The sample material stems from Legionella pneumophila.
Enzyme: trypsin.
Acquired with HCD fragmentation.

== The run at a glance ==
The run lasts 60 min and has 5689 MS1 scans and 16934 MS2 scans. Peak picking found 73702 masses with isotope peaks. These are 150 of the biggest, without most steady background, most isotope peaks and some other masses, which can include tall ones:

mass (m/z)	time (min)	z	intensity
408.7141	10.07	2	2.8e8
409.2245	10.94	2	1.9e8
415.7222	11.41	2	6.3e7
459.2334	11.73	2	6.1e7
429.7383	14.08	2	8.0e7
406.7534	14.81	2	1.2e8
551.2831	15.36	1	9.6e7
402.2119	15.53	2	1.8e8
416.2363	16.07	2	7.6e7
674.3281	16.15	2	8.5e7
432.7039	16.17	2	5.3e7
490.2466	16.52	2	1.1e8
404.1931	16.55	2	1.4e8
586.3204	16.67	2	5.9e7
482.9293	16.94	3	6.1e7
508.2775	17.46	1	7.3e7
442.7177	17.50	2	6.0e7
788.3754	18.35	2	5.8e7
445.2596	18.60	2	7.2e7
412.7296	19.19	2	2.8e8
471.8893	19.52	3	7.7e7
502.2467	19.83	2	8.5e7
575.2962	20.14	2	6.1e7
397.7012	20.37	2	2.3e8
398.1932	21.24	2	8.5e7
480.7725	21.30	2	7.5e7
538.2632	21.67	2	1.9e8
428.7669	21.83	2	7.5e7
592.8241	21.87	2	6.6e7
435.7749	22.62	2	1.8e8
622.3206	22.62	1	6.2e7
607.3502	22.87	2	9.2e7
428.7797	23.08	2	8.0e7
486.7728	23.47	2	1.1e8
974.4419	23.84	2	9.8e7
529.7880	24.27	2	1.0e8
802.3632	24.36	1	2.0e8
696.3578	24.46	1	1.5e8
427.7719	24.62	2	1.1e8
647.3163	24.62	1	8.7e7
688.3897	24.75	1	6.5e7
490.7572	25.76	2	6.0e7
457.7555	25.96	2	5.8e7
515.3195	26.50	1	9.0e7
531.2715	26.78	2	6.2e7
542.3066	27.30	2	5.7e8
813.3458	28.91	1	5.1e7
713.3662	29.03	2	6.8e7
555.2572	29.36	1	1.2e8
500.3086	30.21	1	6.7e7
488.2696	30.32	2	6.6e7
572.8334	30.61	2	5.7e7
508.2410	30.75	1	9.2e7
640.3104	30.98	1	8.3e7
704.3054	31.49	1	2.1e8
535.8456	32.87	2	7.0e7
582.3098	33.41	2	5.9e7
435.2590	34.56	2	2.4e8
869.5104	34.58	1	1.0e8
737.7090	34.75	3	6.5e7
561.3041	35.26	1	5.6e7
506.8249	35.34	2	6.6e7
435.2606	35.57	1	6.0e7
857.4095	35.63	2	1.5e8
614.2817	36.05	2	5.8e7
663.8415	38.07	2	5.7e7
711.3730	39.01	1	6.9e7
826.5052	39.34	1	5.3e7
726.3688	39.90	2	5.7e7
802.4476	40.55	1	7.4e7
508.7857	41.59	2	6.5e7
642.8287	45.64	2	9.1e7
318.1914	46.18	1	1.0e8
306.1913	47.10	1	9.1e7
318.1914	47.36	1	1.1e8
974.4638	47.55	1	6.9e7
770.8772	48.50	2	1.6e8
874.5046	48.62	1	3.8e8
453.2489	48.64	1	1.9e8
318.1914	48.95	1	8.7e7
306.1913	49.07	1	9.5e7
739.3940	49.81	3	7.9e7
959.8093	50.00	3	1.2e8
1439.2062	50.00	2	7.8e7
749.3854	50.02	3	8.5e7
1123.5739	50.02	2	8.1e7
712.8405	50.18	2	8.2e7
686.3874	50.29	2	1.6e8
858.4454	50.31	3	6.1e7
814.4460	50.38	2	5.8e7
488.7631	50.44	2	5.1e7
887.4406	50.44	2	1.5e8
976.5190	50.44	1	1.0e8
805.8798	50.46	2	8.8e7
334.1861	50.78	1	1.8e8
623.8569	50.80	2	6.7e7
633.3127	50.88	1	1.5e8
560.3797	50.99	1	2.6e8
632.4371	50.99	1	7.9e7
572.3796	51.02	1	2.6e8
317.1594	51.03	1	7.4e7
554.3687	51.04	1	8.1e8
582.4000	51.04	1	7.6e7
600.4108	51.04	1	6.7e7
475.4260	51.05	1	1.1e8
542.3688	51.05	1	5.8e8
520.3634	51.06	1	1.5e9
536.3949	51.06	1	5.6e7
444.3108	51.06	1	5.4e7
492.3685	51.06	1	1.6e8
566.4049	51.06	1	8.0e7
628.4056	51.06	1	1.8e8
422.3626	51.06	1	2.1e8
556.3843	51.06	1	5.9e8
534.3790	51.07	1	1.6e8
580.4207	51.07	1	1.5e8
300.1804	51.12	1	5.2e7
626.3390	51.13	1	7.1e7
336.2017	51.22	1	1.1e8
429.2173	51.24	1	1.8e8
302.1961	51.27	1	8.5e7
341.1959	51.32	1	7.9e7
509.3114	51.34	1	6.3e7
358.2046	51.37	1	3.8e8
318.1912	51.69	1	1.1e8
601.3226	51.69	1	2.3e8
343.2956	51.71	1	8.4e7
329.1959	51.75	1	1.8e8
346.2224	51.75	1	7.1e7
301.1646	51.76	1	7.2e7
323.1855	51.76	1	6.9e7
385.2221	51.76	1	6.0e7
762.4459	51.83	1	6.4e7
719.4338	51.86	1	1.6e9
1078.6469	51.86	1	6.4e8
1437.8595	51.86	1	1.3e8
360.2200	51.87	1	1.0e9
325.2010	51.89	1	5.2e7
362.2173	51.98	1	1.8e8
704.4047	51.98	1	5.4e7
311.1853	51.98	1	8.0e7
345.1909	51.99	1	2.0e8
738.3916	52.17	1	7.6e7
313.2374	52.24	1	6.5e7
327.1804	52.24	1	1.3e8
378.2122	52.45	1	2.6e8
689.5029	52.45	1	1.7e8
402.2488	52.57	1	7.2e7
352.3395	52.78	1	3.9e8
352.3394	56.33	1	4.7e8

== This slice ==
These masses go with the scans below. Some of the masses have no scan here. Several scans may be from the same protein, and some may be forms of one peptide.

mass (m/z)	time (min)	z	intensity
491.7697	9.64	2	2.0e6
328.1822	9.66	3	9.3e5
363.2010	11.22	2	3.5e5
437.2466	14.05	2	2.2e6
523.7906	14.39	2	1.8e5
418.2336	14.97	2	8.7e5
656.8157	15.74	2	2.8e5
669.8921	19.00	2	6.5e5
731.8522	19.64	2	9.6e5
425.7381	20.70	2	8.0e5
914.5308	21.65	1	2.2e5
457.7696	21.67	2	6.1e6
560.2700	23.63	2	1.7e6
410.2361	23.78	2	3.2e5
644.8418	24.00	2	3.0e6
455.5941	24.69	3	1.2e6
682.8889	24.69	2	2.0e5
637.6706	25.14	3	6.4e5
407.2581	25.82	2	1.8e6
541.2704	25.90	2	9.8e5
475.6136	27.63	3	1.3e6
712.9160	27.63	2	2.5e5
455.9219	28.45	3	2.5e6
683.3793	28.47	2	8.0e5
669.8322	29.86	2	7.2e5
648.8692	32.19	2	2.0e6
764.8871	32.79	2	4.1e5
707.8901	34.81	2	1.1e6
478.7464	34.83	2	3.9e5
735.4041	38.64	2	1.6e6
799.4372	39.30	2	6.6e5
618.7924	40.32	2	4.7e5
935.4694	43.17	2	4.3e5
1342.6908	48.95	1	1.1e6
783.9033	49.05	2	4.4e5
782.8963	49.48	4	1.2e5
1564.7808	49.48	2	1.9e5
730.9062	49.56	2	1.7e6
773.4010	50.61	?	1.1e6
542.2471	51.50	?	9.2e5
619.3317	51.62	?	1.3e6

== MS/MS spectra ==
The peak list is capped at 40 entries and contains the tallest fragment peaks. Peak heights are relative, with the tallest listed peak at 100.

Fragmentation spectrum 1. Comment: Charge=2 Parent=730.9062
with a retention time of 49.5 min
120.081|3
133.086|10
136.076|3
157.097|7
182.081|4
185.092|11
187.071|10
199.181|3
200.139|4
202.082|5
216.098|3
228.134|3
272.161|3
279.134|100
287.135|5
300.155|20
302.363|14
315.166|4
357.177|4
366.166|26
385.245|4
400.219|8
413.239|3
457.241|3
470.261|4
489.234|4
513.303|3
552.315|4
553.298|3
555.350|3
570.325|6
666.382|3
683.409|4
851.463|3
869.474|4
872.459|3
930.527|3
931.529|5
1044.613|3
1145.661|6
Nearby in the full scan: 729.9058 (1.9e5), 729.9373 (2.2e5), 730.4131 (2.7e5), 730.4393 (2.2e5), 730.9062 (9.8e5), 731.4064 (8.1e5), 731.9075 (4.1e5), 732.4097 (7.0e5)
Fragment ions:
182.081 → y(1)
279.134 → y(2)
366.166 → y(3)
187.071 → b(2)
300.155 → b(3)
413.239 → b(4)
470.261 → b(5)
869.474 → b(9)
851.463 → b(9)-H2O
272.161 → a(3)
385.245 → a(4)
157.097 → int SP-CO
185.092 → int SP
200.139 → int IN-CO
216.098 → int NT
228.134 → int IN
287.135 → int NTA
400.219 → int INTA
136.076 → immonium Y
Top hit: GELIGINTAIISPY
Conf.: secure
Alternative assignments: none in contention

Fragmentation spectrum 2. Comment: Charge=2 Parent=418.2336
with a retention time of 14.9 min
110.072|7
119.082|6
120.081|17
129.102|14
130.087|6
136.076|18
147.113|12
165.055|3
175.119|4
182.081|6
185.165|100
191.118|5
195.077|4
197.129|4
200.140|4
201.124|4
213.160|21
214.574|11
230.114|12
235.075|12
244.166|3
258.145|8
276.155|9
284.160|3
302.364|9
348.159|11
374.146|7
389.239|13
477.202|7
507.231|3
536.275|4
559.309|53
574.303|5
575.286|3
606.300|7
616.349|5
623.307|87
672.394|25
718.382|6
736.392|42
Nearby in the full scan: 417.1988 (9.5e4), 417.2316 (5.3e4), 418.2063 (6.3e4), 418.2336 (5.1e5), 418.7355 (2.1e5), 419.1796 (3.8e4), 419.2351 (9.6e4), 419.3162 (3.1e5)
Fragment ions:
147.113 → y(1)
276.155 → y(2)
389.239 → y(3)
536.275 → y(4)
623.307 → y(5)
736.392 → y(6)
213.160 → b(2)
129.102 → y(1)-H2O
130.087 → y(1)-NH3
258.145 → y(2)-H2O
559.309 → y(5)-CH4SO
672.394 → y(6)-CH4SO
718.382 → y(6)-H2O
185.165 → a(2)
201.124 → int LS
235.075 → int SM[+15.9949]
348.159 → int LSM[+15.9949]
477.202 → int SM[+15.9949]LE
Top hit: VLSM[+15.9949]LEK
Conf.: secure
Alternative assignments: none in contention

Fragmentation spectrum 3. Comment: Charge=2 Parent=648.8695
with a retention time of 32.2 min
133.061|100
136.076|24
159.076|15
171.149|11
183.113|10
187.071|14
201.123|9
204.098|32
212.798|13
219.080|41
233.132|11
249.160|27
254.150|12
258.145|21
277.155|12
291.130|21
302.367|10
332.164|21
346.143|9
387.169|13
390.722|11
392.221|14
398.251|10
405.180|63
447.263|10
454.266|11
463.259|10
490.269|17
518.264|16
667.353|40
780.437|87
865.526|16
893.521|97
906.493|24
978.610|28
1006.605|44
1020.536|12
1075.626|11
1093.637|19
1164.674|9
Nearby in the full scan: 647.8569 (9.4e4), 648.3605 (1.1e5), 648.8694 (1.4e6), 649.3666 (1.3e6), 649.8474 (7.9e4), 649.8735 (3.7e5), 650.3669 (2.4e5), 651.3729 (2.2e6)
Fragment ions:
133.061 → y(1)
204.098 → y(2)
291.130 → y(3)
398.251 → b(4)
667.353 → b(7)
780.437 → b(8)
390.722 → b(8)^2
893.521 → b(9)
447.263 → b(9)^2
1006.605 → b(10)
1093.637 → b(11)
1164.674 → b(12)
187.071 → y(2)-NH3
1075.626 → b(11)-H2O
865.526 → a(9)
978.610 → a(10)
159.076 → int SA
183.113 → int IS-H2O
201.123 → int IS
Top hit: AGLRPGDIIISAN
Conf.: secure
Alternative assignments: none in contention

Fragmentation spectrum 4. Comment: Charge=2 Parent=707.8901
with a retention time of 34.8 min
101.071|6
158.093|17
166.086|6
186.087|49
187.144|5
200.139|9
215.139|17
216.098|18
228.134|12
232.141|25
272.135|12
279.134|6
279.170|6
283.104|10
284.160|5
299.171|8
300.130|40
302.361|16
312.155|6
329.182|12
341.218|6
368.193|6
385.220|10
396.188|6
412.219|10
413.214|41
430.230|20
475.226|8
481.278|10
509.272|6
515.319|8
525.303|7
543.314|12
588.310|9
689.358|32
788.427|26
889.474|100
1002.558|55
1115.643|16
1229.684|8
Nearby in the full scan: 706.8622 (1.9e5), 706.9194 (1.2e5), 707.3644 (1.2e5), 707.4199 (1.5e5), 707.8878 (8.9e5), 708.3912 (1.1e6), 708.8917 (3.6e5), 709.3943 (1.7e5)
Fragment ions:
232.141 → y(2)
475.226 → y(4)
588.310 → y(5)
689.358 → y(6)
788.427 → y(7)
889.474 → y(8)
1002.558 → y(9)
1115.643 → y(10)
1229.684 → y(11)
186.087 → b(2)
300.130 → b(3)
413.214 → b(4)
283.104 → b(3)-NH3
396.188 → b(4)-NH3
509.272 → b(5)-NH3
158.093 → a(2)
272.135 → a(3)
385.220 → a(4)
187.144 → int IT-CO
200.139 → int NL-CO
215.139 → int IT
228.134 → int NL
299.171 → int ANL
341.218 → int NLI
101.071 → immonium Q
Top hit: NANLITVTLQDGR
Conf.: secure
Alternative assignments: none in contention

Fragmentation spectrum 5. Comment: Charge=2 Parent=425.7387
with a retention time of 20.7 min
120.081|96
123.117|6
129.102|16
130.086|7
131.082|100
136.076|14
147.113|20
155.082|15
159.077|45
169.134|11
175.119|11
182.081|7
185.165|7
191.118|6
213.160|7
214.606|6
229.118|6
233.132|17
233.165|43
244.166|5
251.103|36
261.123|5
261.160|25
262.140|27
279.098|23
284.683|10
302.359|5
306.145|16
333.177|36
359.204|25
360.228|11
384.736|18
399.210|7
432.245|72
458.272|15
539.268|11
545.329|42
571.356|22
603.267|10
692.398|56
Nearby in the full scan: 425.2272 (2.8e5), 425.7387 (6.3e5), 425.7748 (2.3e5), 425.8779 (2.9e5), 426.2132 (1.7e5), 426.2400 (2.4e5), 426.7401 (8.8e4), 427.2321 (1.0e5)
Fragment ions:
147.113 → y(1)
262.140 → y(2)
333.177 → y(3)
432.245 → y(4)
545.329 → y(5)
692.398 → y(6)
159.077 → b(2)
306.145 → b(3)
129.102 → y(1)-H2O
130.086 → y(1)-NH3
131.082 → a(2)
185.165 → int IV-CO
213.160 → int IV
233.165 → int FI-CO
261.160 → int FI
360.228 → int FIV
120.081 → immonium F
Top hit: SAFIVADK
Conf.: secure
Alternative assignments: none in contention

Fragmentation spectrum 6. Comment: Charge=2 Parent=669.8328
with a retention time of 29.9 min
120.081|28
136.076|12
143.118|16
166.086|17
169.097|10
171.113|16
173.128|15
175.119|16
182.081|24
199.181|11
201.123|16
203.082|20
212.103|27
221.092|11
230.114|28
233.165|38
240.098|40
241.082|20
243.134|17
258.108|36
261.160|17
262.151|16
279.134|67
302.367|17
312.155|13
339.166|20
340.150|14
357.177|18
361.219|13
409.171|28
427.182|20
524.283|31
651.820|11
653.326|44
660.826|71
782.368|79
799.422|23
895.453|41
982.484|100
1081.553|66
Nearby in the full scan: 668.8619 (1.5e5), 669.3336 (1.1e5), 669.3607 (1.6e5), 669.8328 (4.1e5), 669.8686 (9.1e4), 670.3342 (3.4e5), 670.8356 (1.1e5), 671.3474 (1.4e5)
Fragment ions:
175.119 → y(1)
262.151 → y(2)
361.219 → y(3)
524.283 → y(4)
653.326 → y(5)
782.368 → y(6)
895.453 → y(7)
982.484 → y(8)
1081.553 → y(9)
258.108 → b(2)
357.177 → b(3)
240.098 → b(2)-H2O
241.082 → b(2)-NH3
339.166 → b(3)-H2O
340.150 → b(3)-NH3
427.182 → b(4)-NH3
230.114 → a(2)
660.826 → prec-H2O^2
173.128 → int SL-CO
201.123 → int SL
243.134 → int LE
136.076 → immonium Y
Top hit: QEVSLEEYVSR
Conf.: secure
Alternative assignments: none in contention

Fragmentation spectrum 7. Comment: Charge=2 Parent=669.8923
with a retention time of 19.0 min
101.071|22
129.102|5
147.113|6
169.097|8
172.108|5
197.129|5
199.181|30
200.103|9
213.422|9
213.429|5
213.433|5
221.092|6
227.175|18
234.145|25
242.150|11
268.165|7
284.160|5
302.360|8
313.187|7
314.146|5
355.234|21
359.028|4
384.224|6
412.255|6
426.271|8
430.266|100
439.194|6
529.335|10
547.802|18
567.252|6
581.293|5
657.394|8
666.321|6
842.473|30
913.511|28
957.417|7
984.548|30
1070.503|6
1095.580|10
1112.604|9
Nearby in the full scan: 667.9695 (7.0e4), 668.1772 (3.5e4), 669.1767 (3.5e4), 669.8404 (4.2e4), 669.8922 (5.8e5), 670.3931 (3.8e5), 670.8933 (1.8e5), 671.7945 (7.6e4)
Fragment ions:
147.113 → y(1)
234.145 → y(2)
430.266 → y(4)
529.335 → y(5)
657.394 → y(6)
842.473 → y(8)
913.511 → y(9)
984.548 → y(10)
1112.604 → y(11)
227.175 → b(2)
355.234 → b(3)
426.271 → b(4)
129.102 → y(1)-H2O
412.255 → y(4)-H2O
384.224 → y(7)-H2O^2
1095.580 → y(11)-NH3
547.802 → y(11)-H2O^2
199.181 → a(2)
172.108 → int QA-CO
197.129 → int VP
200.103 → int QA
242.150 → int LQ
284.160 → int PVS
313.187 → int LQA
314.146 → int GQQ
101.071 → immonium Q
Top hit: ILQAAGQQVPVSK
Conf.: secure
Alternative assignments: none in contention

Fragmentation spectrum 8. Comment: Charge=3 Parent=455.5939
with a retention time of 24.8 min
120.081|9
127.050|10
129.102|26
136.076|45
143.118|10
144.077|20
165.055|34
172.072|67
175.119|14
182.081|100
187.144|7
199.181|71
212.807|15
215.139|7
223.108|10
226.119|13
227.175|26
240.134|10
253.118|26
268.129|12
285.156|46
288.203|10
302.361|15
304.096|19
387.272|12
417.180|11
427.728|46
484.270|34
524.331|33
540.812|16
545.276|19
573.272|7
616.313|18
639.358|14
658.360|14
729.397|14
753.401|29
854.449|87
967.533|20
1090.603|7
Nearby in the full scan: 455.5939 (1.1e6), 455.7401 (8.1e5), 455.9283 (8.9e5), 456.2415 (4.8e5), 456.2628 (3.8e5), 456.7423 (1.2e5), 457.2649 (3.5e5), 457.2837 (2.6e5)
Fragment ions:
175.119 → y(1)
288.203 → y(2)
387.272 → y(3)
524.331 → y(4)
639.358 → y(5)
753.401 → y(6)
854.449 → y(7)
427.728 → y(7)^2
967.533 → y(8)
484.270 → y(8)^2
540.812 → y(9)^2
172.072 → b(2)
285.156 → b(3)
268.129 → b(3)-NH3
144.077 → a(2)
187.144 → int IT-CO
199.181 → int II-CO
215.139 → int IT
227.175 → int II
Top hit: NGIIITNDHVIR
Conf.: secure
Alternative assignments: none in contention

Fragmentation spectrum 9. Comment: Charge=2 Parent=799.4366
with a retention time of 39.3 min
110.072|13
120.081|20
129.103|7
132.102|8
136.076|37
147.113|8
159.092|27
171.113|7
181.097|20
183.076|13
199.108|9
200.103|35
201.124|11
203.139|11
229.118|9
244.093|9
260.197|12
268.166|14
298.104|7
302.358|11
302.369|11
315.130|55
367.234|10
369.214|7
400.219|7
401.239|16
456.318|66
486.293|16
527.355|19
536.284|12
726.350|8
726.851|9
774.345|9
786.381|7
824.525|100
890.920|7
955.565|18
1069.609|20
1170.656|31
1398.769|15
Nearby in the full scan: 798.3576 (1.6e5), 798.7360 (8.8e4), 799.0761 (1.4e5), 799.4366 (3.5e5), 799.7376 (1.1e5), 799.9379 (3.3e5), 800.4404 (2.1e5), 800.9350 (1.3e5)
Fragment ions:
147.113 → y(1)
260.197 → y(2)
456.318 → y(4)
527.355 → y(5)
824.525 → y(8)
955.565 → y(9)
1069.609 → y(10)
1170.656 → y(11)
1398.769 → y(13)
200.103 → b(2)
315.130 → b(3)
774.345 → b(7)
129.103 → y(1)-H2O
183.076 → b(2)-NH3
298.104 → b(3)-NH3
201.124 → int SL
229.118 → int DL
244.093 → int QD
268.166 → int APV
369.214 → int PSLA
Top hit: AQDLTNMPSLAPVLK
Conf.: secure
Alternative assignments: none in contention

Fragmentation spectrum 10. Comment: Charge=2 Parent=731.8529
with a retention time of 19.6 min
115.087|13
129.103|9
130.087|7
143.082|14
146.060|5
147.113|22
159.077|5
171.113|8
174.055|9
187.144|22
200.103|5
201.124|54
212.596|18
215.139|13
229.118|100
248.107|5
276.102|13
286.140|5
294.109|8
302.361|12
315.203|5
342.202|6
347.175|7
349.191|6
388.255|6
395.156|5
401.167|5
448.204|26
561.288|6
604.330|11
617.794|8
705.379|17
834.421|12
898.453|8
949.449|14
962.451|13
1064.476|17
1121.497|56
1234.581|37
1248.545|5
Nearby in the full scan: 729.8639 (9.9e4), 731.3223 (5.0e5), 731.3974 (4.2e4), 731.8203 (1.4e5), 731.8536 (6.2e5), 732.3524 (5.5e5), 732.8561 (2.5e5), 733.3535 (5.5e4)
Fragment ions:
147.113 → y(1)
388.255 → y(3)
604.330 → y(5)
705.379 → y(6)
834.421 → y(7)
949.449 → y(8)
1064.476 → y(9)
1121.497 → y(10)
1234.581 → y(11)
617.794 → y(11)^2
229.118 → b(2)
342.202 → b(3)
129.103 → y(1)-H2O
130.087 → y(1)-NH3
201.124 → a(2)
171.113 → int LG
286.140 → int LGD
401.167 → int LGDD
Top hit: VELGDDETSEQIK
Conf.: secure
Alternative assignments: none in contention

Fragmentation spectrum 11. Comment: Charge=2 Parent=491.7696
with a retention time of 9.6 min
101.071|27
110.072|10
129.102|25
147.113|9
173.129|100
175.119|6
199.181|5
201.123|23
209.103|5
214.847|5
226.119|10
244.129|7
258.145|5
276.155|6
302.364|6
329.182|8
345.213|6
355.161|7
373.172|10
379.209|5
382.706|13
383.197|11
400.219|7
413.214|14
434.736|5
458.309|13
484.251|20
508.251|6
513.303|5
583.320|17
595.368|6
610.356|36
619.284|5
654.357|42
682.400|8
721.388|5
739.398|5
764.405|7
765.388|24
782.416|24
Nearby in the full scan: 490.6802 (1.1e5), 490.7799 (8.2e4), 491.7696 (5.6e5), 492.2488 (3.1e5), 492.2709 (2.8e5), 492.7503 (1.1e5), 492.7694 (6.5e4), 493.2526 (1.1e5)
Fragment ions:
147.113 → y(1)
276.155 → y(2)
413.214 → y(3)
484.251 → y(4)
583.320 → y(5)
654.357 → y(6)
782.416 → y(7)
201.123 → b(2)
329.182 → b(3)
400.219 → b(4)
129.102 → y(1)-H2O
258.145 → y(2)-H2O
764.405 → y(7)-H2O
765.388 → y(7)-NH3
382.706 → y(7)-H2O^2
173.129 → a(2)
209.103 → int AH
379.209 → int AVAH
101.071 → immonium Q
110.072 → immonium H
Top hit: SLQAVAHEK
Conf.: secure
Alternative assignments: none in contention

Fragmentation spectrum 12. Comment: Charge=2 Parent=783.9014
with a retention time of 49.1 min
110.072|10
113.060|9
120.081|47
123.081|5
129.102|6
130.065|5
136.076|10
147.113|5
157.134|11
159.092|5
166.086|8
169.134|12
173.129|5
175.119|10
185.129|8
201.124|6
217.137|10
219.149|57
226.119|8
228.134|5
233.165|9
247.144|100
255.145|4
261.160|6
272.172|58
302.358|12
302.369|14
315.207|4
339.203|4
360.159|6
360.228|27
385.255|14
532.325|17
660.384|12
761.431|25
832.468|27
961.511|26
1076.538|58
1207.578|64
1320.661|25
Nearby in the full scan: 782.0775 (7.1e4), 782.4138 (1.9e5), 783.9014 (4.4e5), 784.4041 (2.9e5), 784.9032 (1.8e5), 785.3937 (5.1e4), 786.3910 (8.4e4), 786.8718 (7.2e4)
Fragment ions:
175.119 → y(1)
272.172 → y(2)
385.255 → y(3)
532.325 → y(4)
660.384 → y(5)
761.431 → y(6)
832.468 → y(7)
961.511 → y(8)
1076.538 → y(9)
1207.578 → y(10)
1320.661 → y(11)
247.144 → b(2)
360.228 → b(3)
255.145 → y(2)-NH3
219.149 → a(2)
233.165 → int FI-CO
261.160 → int FI
360.159 → int IMD
120.081 → immonium F
Top hit: VFIMDEATQFLPR
Conf.: secure
Alternative assignments: none in contention

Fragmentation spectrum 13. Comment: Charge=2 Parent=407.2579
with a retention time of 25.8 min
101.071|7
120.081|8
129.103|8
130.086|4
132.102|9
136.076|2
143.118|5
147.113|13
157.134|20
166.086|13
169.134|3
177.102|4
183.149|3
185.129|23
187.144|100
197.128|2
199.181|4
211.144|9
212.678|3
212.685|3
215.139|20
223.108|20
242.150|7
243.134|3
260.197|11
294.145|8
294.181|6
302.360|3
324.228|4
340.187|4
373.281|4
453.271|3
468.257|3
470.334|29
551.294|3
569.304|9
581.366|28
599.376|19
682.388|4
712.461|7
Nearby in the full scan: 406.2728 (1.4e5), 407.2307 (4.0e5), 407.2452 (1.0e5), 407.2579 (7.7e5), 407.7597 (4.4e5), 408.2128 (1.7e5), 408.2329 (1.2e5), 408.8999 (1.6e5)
Fragment ions:
147.113 → y(1)
260.197 → y(2)
373.281 → y(3)
470.334 → y(4)
599.376 → y(5)
712.461 → y(6)
215.139 → b(2)
129.103 → y(1)-H2O
130.086 → y(1)-NH3
581.366 → y(5)-H2O
197.128 → b(2)-H2O
187.144 → a(2)
183.149 → int PL-CO
211.144 → int PL
243.134 → int LE
324.228 → int PLI
340.187 → int LEP
453.271 → int LEPL
Top hit: TLEPLIK
Conf.: secure
Alternative assignments: none in contention

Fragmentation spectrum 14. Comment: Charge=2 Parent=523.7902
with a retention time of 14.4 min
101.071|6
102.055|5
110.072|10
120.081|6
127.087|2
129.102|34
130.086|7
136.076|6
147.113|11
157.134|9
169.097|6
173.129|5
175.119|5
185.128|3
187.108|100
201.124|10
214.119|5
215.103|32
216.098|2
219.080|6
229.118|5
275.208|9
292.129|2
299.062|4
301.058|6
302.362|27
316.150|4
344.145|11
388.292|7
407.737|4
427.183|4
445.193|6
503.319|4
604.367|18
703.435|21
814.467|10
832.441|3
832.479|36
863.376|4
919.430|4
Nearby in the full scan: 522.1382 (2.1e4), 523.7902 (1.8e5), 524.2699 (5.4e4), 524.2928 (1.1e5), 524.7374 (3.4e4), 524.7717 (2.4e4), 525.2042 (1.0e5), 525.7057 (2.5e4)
Fragment ions:
147.113 → y(1)
275.208 → y(2)
388.292 → y(3)
503.319 → y(4)
604.367 → y(5)
703.435 → y(6)
832.479 → y(7)
215.103 → b(2)
344.145 → b(3)
129.102 → y(1)-H2O
130.086 → y(1)-NH3
814.467 → y(7)-H2O
407.737 → y(7)-H2O^2
187.108 → a(2)
316.150 → a(3)
173.129 → int VT-CO
201.124 → int VT
229.118 → int VE
445.193 → int EVTD
102.055 → immonium E
Top hit: DVEVTDIKK
Conf.: secure
Alternative assignments: none in contention

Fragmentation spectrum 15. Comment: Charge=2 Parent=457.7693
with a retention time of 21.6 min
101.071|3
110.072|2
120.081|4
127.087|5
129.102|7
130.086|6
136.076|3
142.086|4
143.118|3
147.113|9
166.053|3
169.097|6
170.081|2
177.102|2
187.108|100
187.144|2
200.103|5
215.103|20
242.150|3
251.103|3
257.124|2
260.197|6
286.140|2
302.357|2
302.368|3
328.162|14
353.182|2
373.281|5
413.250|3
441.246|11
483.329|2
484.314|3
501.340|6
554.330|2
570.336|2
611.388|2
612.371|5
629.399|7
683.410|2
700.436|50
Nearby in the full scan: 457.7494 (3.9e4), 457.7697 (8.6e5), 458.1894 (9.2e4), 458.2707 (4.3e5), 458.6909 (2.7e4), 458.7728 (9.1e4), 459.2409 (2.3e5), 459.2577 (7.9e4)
Fragment ions:
147.113 → y(1)
260.197 → y(2)
373.281 → y(3)
501.340 → y(4)
629.399 → y(5)
700.436 → y(6)
215.103 → b(2)
286.140 → b(3)
129.102 → y(1)-H2O
130.086 → y(1)-NH3
483.329 → y(4)-H2O
484.314 → y(4)-NH3
612.371 → y(5)-NH3
683.410 → y(6)-NH3
187.108 → a(2)
200.103 → int AQ
242.150 → int QI
257.124 → int QQ
328.162 → int AQQ
441.246 → int AQQI
101.071 → immonium Q
Top hit: DVAQQIIK
Conf.: secure
Alternative assignments: none in contention

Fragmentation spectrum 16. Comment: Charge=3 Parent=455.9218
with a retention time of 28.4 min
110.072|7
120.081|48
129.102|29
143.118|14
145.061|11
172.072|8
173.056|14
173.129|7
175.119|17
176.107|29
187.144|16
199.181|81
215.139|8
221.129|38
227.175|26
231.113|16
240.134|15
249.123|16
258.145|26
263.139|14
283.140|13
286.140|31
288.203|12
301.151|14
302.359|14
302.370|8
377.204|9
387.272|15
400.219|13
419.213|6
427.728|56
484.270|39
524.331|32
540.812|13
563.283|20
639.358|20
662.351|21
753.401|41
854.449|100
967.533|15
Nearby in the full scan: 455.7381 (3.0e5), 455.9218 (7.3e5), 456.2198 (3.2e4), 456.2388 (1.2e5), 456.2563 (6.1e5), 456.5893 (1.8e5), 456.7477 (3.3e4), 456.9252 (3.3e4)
Relative to scan 8, this peptide measures about 0.98 Da heavier. The peaks in common include scan 8's y(4), y(5), y(6), y(7), y(7)^2, y(8), y(8)^2 and y(9)^2. Moved by the same mass: that scan's b(2) to 173.056, b(3) to 286.140.
Fragment ions:
175.119 → y(1)
288.203 → y(2)
387.272 → y(3)
524.331 → y(4)
639.358 → y(5)
753.401 → y(6)
377.204 → y(6)^2
854.449 → y(7)
427.728 → y(7)^2
967.533 → y(8)
484.270 → y(8)^2
540.812 → y(9)^2
173.056 → b(2)
286.140 → b(3)
419.213 → y(7)-NH3^2
145.061 → a(2)
258.145 → a(3)
187.144 → int IT-CO
199.181 → int II-CO
215.139 → int IT
227.175 → int II
110.072 → immonium H
Top hit: N[+0.9840]GIIITNDHVIR
Conf.: probable
Alternative assignments: none in contention

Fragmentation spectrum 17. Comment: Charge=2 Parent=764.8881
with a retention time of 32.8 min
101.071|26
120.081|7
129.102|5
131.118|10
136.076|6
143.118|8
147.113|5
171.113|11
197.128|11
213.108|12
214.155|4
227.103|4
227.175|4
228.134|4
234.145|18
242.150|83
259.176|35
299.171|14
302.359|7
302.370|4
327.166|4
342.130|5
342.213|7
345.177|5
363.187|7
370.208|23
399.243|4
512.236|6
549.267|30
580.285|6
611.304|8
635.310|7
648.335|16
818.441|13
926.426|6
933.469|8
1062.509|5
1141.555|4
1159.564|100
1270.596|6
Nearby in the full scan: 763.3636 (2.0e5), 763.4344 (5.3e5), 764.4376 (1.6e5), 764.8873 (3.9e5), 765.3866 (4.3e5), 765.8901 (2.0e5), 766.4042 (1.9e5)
Fragment ions:
147.113 → y(1)
234.145 → y(2)
363.187 → y(3)
549.267 → y(4)
648.335 → y(5)
818.441 → y(7)
933.469 → y(8)
1062.509 → y(9)
1159.564 → y(10)
580.285 → y(10)^2
242.150 → b(3)
370.208 → b(4)
129.102 → y(1)-H2O
345.177 → y(3)-H2O
1141.555 → y(10)-H2O
1270.596 → y(11)-NH3
635.310 → y(11)-H2O^2
101.071 → a(2)
214.155 → a(3)
342.213 → a(4)
143.118 → int GL-CO
171.113 → int GL
227.103 → int PE
299.171 → int GLQ
342.130 → int PED
512.236 → int PEDGI
611.304 → int PEDGIV
Top hit: AGLQPEDGIVWESK
Conf.: secure
Alternative assignments: none in contention

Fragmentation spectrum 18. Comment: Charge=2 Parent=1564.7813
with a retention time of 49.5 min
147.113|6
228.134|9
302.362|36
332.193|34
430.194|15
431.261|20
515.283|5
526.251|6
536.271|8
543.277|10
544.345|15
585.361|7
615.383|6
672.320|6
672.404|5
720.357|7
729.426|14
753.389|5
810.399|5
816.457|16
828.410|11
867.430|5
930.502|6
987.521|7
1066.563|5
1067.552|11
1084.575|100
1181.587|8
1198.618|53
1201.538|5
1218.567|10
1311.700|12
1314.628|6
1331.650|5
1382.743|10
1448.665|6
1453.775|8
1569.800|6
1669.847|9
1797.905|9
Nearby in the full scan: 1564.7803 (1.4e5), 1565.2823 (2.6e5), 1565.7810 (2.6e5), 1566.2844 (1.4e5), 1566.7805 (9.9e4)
Fragment ions:
147.113 → y(1)
332.193 → y(3)
431.261 → y(4)
544.345 → y(5)
615.383 → y(6)
672.404 → y(7)
729.426 → y(8)
816.457 → y(9)
930.502 → y(10)
987.521 → y(11)
1084.575 → y(12)
1198.618 → y(13)
1311.700 → y(14)
1382.743 → y(15)
1453.775 → y(16)
1669.847 → y(18)
1797.905 → y(19)
430.194 → b(4)
543.277 → b(5)
672.320 → b(6)
828.410 → b(8)
1218.567 → b(11)
1331.650 → b(12)
1066.563 → y(12)-H2O
1067.552 → y(12)-NH3
1181.587 → y(13)-NH3
526.251 → b(5)-NH3
810.399 → b(8)-H2O
1201.538 → b(11)-NH3
1314.628 → b(12)-NH3
515.283 → a(5)
228.134 → int LN
Top hit: SDLNIEGVENFIQTDAAINPGNSGGALVNAK
Conf.: secure
Alternative assignments: none in contention

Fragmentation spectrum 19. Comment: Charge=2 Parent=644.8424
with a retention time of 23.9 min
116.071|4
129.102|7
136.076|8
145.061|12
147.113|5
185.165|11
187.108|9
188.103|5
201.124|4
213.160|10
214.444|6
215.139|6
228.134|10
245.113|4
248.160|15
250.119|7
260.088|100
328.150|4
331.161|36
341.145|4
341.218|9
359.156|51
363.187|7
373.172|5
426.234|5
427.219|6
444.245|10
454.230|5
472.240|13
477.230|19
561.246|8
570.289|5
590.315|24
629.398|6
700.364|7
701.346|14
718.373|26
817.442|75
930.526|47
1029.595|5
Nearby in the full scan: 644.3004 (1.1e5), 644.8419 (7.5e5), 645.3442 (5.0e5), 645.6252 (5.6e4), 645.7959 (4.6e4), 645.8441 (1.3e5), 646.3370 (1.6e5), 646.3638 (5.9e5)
Fragment ions:
147.113 → y(1)
248.160 → y(2)
363.187 → y(3)
477.230 → y(4)
590.315 → y(5)
718.373 → y(6)
817.442 → y(7)
930.526 → y(8)
1029.595 → y(9)
145.061 → b(2)
260.088 → b(3)
359.156 → b(4)
472.240 → b(5)
129.102 → y(1)-H2O
700.364 → y(6)-H2O
701.346 → y(6)-NH3
341.145 → b(4)-H2O
454.230 → b(5)-H2O
331.161 → a(4)
444.245 → a(5)
185.165 → int VI-CO
213.160 → int VI
228.134 → int VQ
341.218 → int IVQ
Top hit: SGDVIVQINDTK
Conf.: secure
Alternative assignments: none in contention

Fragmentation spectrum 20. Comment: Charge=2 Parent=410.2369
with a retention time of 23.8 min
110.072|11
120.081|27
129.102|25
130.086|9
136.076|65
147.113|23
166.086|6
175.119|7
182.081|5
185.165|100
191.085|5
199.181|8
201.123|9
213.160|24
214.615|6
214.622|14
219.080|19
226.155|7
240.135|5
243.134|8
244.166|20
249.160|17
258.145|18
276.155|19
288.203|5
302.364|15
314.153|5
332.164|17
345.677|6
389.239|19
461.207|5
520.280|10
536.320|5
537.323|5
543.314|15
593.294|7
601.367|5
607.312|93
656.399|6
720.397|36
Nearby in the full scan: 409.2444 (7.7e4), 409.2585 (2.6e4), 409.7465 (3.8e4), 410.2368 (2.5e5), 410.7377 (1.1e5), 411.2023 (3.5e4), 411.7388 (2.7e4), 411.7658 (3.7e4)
Compared with scan 2, this peptide measures about 15.99 Da lighter. The peaks in common include scan 2's b(2), y(1), y(2) and y(3). Shifted by that mass: that scan's y(4) to 520.280, y(5) to 607.312, y(6) to 720.397.
Fragment ions:
147.113 → y(1)
276.155 → y(2)
389.239 → y(3)
520.280 → y(4)
607.312 → y(5)
720.397 → y(6)
213.160 → b(2)
129.102 → y(1)-H2O
130.086 → y(1)-NH3
258.145 → y(2)-H2O
185.165 → a(2)
191.085 → int SM-CO
201.123 → int LS
219.080 → int SM
243.134 → int LE
314.153 → int LSM-H2O
332.164 → int LSM
461.207 → int SMLE
Top hit: VLSMLEK
Conf.: secure
Alternative assignments: none in contention

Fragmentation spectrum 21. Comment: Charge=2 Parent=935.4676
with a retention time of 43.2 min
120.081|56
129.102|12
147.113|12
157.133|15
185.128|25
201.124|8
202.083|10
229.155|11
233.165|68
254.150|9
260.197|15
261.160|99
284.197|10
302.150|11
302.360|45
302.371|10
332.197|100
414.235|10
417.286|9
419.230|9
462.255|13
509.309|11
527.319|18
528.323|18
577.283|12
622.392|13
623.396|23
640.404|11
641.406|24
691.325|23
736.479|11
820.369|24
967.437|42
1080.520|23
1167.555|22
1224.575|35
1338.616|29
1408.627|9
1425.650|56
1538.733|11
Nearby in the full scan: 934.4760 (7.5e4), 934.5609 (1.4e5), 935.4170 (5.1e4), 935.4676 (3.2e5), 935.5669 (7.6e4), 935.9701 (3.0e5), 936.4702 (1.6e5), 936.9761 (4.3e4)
Fragment ions:
147.113 → y(1)
260.197 → y(2)
462.255 → y(4)
577.283 → y(5)
691.325 → y(6)
820.369 → y(7)
967.437 → y(8)
1080.520 → y(9)
1167.555 → y(10)
1224.575 → y(11)
1338.616 → y(12)
1425.650 → y(13)
1538.733 → y(14)
261.160 → b(2)
332.197 → b(3)
129.102 → y(1)-H2O
1408.627 → y(13)-NH3
233.165 → a(2)
157.133 → int LA-CO
185.128 → int LA
201.124 → int LS
202.083 → int SN
120.081 → immonium F
Top hit: FLALSNGSLFENDSDLK
Conf.: secure
Alternative assignments: none in contention

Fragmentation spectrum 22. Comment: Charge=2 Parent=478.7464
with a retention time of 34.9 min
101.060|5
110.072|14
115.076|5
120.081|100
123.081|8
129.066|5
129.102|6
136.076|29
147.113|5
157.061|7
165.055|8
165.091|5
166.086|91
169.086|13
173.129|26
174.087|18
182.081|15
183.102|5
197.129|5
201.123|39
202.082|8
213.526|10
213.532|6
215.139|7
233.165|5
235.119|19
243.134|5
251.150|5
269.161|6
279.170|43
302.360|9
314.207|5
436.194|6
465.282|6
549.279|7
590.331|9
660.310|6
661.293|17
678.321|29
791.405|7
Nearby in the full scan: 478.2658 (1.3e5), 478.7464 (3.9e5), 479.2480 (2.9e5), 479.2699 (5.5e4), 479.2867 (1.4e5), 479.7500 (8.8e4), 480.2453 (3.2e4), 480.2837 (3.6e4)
Fragment ions:
166.086 → y(1)
279.170 → y(2)
202.082 → b(2)
436.194 → b(4)
549.279 → b(5)
678.321 → b(6)
791.405 → b(7)
660.310 → b(6)-H2O
661.293 → b(6)-NH3
174.087 → a(2)
215.139 → int LE-CO
235.119 → int PH
243.134 → int LE
251.150 → int HL
590.331 → int PHLEI
110.072 → immonium H
120.081 → immonium F
Top hit: NSPHLEIF
Conf.: secure
Alternative assignments: none in contention

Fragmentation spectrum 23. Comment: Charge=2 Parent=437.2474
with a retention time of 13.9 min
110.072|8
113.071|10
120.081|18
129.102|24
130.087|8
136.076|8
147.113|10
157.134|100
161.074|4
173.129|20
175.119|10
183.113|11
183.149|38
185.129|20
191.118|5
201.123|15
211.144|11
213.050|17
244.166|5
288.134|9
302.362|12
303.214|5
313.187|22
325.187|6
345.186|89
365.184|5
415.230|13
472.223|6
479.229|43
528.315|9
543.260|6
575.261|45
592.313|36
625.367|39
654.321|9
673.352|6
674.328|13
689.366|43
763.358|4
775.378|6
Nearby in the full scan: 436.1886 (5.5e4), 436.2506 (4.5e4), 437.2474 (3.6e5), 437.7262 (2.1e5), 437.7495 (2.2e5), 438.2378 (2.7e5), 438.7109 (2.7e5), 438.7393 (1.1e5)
Fragment ions:
147.113 → y(1)
365.184 → y(3)
479.229 → y(4)
592.313 → y(5)
689.366 → y(6)
345.186 → y(6)^2
185.129 → b(2)
129.102 → y(1)-H2O
130.087 → y(1)-NH3
201.123 → y(2)-NH3
415.230 → y(4)-CH4SO
528.315 → y(5)-CH4SO
625.367 → y(6)-CH4SO
313.187 → y(6)-CH4SO^2
157.134 → a(2)
183.149 → int IP-CO
211.144 → int IP
325.187 → int PIN
472.223 → int PINM[+15.9949]
543.260 → int PINM[+15.9949]A
Top hit: AIPINM[+15.9949]AK
Conf.: secure
Alternative assignments: none in contention

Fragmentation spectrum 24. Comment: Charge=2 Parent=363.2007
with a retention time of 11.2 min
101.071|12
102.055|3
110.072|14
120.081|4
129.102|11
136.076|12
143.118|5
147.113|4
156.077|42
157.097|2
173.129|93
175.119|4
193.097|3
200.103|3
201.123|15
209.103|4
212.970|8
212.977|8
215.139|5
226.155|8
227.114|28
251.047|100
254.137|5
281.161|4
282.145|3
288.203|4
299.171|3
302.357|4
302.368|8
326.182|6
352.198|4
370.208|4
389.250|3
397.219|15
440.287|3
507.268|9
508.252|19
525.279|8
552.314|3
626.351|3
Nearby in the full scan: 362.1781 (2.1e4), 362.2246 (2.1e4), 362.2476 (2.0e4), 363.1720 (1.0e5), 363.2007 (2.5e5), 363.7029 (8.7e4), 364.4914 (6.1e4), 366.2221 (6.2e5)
Compared with scan 11, this peptide measures about 257.14 Da lighter. The peaks in common include that scan's b(2). Shifted by that mass: that scan's y(3) to 156.077 (y(1) here), y(4) to 227.114 (y(2) here), y(5) to 326.182 (y(3) here), y(6) to 397.219 (y(4) here), y(7) to 525.279 (y(5) here).
Fragment ions:
156.077 → y(1)
227.114 → y(2)
326.182 → y(3)
397.219 → y(4)
525.279 → y(5)
201.123 → b(2)
209.103 → y(2)-H2O
508.252 → y(5)-NH3
552.314 → b(6)-H2O
173.129 → a(2)
200.103 → int QA
299.171 → int QAV
370.208 → int QAVA
101.071 → immonium Q
110.072 → immonium H
Top hit: SLQAVAH
Conf.: secure
Alternative assignments: none in contention

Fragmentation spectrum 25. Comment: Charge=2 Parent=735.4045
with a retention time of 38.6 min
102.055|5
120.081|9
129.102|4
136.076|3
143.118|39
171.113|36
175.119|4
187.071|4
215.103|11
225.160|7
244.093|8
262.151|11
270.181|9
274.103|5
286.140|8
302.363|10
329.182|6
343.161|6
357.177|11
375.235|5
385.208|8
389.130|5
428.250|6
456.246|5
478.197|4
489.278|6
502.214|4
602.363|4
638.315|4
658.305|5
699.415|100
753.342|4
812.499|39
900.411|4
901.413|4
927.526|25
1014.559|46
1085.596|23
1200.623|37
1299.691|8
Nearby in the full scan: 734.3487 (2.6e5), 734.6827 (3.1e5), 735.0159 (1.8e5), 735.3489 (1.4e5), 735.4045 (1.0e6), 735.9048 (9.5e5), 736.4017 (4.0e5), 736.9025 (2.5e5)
Fragment ions:
175.119 → y(1)
262.151 → y(2)
375.235 → y(3)
489.278 → y(4)
602.363 → y(5)
699.415 → y(6)
812.499 → y(7)
927.526 → y(8)
1014.559 → y(9)
1085.596 → y(10)
1200.623 → y(11)
1299.691 → y(12)
171.113 → b(2)
270.181 → b(3)
385.208 → b(4)
456.246 → b(5)
658.305 → b(7)
143.118 → a(2)
428.250 → a(5)
187.071 → int DA
215.103 → int VD
274.103 → int DAS
286.140 → int VDA
389.130 → int DASD
Top hit: GIVDASDLPLNISR
Conf.: secure
Alternative assignments: none in contention

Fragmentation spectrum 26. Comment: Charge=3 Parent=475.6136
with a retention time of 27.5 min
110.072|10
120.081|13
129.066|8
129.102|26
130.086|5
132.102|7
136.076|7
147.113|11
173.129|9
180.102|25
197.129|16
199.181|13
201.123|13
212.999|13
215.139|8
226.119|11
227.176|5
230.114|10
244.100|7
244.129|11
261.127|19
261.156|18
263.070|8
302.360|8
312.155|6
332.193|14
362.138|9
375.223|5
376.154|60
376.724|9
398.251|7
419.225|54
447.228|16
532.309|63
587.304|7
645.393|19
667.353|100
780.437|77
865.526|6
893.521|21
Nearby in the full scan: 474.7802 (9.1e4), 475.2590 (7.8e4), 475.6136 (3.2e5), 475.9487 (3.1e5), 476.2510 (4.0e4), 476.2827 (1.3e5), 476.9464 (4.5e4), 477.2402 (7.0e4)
Against scan 3, the neutral mass is about 128.09 Da heavier. Shared peaks include that scan's b(4), b(7), b(8) and b(9). Moved by the same mass: scan 3's y(1) to 261.156 (y(2) here), y(2) to 332.193 (y(3) here), y(3) to 419.225 (y(4) here).
Fragment ions:
147.113 → y(1)
261.156 → y(2)
332.193 → y(3)
419.225 → y(4)
532.309 → y(5)
645.393 → y(6)
129.066 → b(2)
398.251 → b(4)
667.353 → b(7)
780.437 → b(8)
893.521 → b(9)
129.102 → y(1)-H2O
130.086 → y(1)-NH3
244.129 → y(2)-NH3
865.526 → a(9)
173.129 → int IS-CO
199.181 → int II-CO
201.123 → int IS
227.176 → int II
Top hit: AGLRPGDIIISANK
Conf.: secure
Alternative assignments: none in contention

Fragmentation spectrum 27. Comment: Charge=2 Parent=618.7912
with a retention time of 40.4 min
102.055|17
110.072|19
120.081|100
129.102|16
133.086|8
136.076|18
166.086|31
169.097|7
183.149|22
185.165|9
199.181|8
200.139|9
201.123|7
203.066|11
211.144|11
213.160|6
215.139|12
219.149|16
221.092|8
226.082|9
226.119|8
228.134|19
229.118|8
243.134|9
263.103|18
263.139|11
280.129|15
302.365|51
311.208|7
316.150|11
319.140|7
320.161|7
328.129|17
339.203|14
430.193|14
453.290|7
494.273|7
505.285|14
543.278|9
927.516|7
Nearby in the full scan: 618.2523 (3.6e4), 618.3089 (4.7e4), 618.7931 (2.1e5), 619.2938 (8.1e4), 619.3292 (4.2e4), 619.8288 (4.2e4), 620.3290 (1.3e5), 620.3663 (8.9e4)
Fragment ions:
166.086 → y(1)
280.129 → y(2)
203.066 → b(2)
316.150 → b(3)
430.193 → b(4)
543.278 → b(5)
263.103 → y(2)-NH3
102.055 → immonium E
120.081 → immonium F
Top hit: SDLNIEGVENF
Conf.: secure
Alternative assignments: none in contention

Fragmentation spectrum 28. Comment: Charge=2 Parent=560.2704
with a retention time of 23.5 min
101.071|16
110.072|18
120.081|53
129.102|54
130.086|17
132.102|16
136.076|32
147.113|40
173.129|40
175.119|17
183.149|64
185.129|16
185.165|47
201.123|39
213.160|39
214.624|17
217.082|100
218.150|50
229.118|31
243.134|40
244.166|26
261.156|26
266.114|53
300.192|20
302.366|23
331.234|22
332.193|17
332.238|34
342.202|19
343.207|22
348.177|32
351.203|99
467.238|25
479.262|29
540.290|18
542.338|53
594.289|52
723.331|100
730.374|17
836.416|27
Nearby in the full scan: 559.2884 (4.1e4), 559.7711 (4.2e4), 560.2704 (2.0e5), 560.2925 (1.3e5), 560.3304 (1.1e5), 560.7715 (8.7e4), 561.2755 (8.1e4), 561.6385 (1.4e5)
Fragment ions:
147.113 → y(1)
261.156 → y(2)
332.193 → y(3)
479.262 → y(4)
594.289 → y(5)
723.331 → y(6)
836.416 → y(7)
467.238 → y(8)^2
129.102 → y(1)-H2O
130.086 → y(1)-NH3
266.114 → b(3)-H2O
120.081 → immonium F
Top hit: EGPIEDFANK
Conf.: secure
Alternative assignments: none in contention

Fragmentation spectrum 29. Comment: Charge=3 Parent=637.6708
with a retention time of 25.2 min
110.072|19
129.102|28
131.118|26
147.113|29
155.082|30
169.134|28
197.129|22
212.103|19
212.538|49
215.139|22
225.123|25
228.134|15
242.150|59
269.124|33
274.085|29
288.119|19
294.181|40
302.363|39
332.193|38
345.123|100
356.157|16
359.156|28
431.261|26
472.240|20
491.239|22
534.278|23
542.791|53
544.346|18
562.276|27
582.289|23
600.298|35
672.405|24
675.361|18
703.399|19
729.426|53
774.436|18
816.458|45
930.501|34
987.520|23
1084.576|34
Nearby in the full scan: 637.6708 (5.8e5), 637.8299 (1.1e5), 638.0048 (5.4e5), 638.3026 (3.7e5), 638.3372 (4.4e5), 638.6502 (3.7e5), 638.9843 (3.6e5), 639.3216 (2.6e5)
Relative to scan 18, the neutral mass is about 1217.56 Da lighter. Recurring here: that scan's y(4), y(5), y(7), y(8), y(9), y(10), y(11) and y(12).
Fragment ions:
147.113 → y(1)
332.193 → y(3)
431.261 → y(4)
544.346 → y(5)
672.405 → y(7)
729.426 → y(8)
816.458 → y(9)
930.501 → y(10)
987.520 → y(11)
1084.576 → y(12)
542.791 → y(12)^2
242.150 → b(2)
600.298 → b(6)
129.102 → y(1)-H2O
534.278 → y(12)-NH3^2
225.123 → b(2)-NH3
582.289 → b(6)-H2O
155.082 → int PG
212.103 → int NP
228.134 → int IN
269.124 → int NPG
288.119 → int TDA
356.157 → int PGNS
359.156 → int TDAA
Top hit: IQTDAAINPGNSGGALVNAK
Conf.: secure
Alternative assignments: none in contention

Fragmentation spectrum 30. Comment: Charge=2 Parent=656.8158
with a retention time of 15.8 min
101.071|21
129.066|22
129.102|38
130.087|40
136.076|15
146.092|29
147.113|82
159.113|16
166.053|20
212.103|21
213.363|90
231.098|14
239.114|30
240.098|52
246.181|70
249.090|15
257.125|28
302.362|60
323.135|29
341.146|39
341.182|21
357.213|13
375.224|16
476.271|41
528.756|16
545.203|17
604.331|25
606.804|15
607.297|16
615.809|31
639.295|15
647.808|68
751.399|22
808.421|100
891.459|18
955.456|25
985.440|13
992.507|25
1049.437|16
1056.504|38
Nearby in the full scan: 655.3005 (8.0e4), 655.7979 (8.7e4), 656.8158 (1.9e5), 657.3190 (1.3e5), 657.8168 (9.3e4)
Fragment ions:
147.113 → y(1)
246.181 → y(2)
375.224 → y(3)
476.271 → y(4)
604.331 → y(5)
751.399 → y(6)
808.421 → y(7)
955.456 → y(8)
1056.504 → y(9)
528.756 → y(9)^2
257.125 → b(2)
129.102 → y(1)-H2O
130.087 → y(1)-NH3
357.213 → y(3)-H2O
891.459 → y(8)-CH4SO
992.507 → y(9)-CH4SO
239.114 → b(2)-H2O
240.098 → b(2)-NH3
341.146 → b(3)-NH3
545.203 → b(5)-NH3
1049.437 → b(9)-H2O
101.071 → a(1)
647.808 → prec-H2O^2
231.098 → int TE
249.090 → int TM[+15.9949]
Top hit: QQTM[+15.9949]GFQTEVK
Conf.: secure
Alternative assignments: none in contention

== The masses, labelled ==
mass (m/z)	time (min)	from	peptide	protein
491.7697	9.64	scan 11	SLQAVAHEK	Do family serine endopeptidase (A0AAN5PFR8)
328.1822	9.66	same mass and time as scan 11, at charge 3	SLQAVAHEK	Do family serine endopeptidase (A0AAN5PFR8)
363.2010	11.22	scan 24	SLQAVAH	Do family serine endopeptidase (A0AAN5PFR8)
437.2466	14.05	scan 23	AIPINM[+15.9949]AK	Do family serine endopeptidase (A0AAN5PFR8)
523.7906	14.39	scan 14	DVEVTDIKK	Do family serine endopeptidase (A0AAN5PFR8)
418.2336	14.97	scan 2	VLSM[+15.9949]LEK	htpG
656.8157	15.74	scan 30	QQTM[+15.9949]GFQTEVK	htpG
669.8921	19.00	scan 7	ILQAAGQQVPVSK	htpG
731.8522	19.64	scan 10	VELGDDETSEQIK	htpG
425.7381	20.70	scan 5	SAFIVADK	htpG
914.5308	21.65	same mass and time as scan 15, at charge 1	DVAQQIIK	Do family serine endopeptidase (A0AAN5PFR8)
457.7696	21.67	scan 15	DVAQQIIK	Do family serine endopeptidase (A0AAN5PFR8)
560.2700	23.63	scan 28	EGPIEDFANK	htpG
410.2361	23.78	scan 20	VLSMLEK	htpG
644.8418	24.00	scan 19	SGDVIVQINDTK	Do family serine endopeptidase (A0AAN5PFR8)
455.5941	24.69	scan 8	NGIIITNDHVIR	Do family serine endopeptidase (A0AAN5PFR8)
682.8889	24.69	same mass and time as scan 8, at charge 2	NGIIITNDHVIR	Do family serine endopeptidase (A0AAN5PFR8)
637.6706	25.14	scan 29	IQTDAAINPGNSGGALVNAK	Do family serine endopeptidase (A0AAN5PFR8)
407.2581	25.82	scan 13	TLEPLIK	htpG
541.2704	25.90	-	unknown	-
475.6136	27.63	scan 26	AGLRPGDIIISANK	Do family serine endopeptidase (A0AAN5PFR8)
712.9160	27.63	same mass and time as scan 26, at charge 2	AGLRPGDIIISANK	Do family serine endopeptidase (A0AAN5PFR8)
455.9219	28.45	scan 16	N[+0.9840]GIIITNDHVIR	Do family serine endopeptidase (A0AAN5PFR8)
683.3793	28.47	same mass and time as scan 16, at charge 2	N[+0.9840]GIIITNDHVIR	Do family serine endopeptidase (A0AAN5PFR8)
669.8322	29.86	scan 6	QEVSLEEYVSR	htpG
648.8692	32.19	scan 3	AGLRPGDIIISAN	Do family serine endopeptidase (A0AAN5PFR8)
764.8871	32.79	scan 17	AGLQPEDGIVWESK	htpG
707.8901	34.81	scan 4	NANLITVTLQDGR	Do family serine endopeptidase (A0AAN5PFR8)
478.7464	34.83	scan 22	NSPHLEIF	htpG
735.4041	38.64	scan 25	GIVDASDLPLNISR	htpG
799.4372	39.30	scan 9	AQDLTNMPSLAPVLK	Do family serine endopeptidase (A0AAN5PFR8)
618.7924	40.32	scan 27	SDLNIEGVENF	Do family serine endopeptidase (A0AAN5PFR8)
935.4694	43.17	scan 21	FLALSNGSLFENDSDLK	htpG
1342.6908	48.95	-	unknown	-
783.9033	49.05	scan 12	VFIMDEATQFLPR	htpG
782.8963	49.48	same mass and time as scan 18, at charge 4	SDLNIEGVENFIQTDAAINPGNSGGALVNAK	Do family serine endopeptidase (A0AAN5PFR8)
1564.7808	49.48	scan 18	SDLNIEGVENFIQTDAAINPGNSGGALVNAK	Do family serine endopeptidase (A0AAN5PFR8)
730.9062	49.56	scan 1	GELIGINTAIISPY	Do family serine endopeptidase (A0AAN5PFR8)
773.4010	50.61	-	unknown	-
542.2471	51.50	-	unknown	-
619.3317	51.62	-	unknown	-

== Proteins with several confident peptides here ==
- Scans 1, 3, 4, 8, 9, 11, 14, 15, 16, 18, 19, 23, 24, 26, 27 and 29: 15 peptides of Do family serine endopeptidase (JBJ86_02010, A0AAN5PFR8). These scans cover residues 31-45, 103-127, 198-242, 251-266, 317-328, 362-370, 417-430 and 438-446 of its 466 residues.
- Scans 2, 5, 6, 7, 10, 12, 13, 17, 20, 21, 22, 25, 28 and 30: 13 peptides of Chaperone protein HtpG (htpG, Q5ZVS1). These scans cover residues 5-15, 49-65, 130-137, 145-158, 304-316, 323-336, 356-362, 384-393, 412-422, 443-450, 488-500, 505-511 and 551-563 of its 623 residues.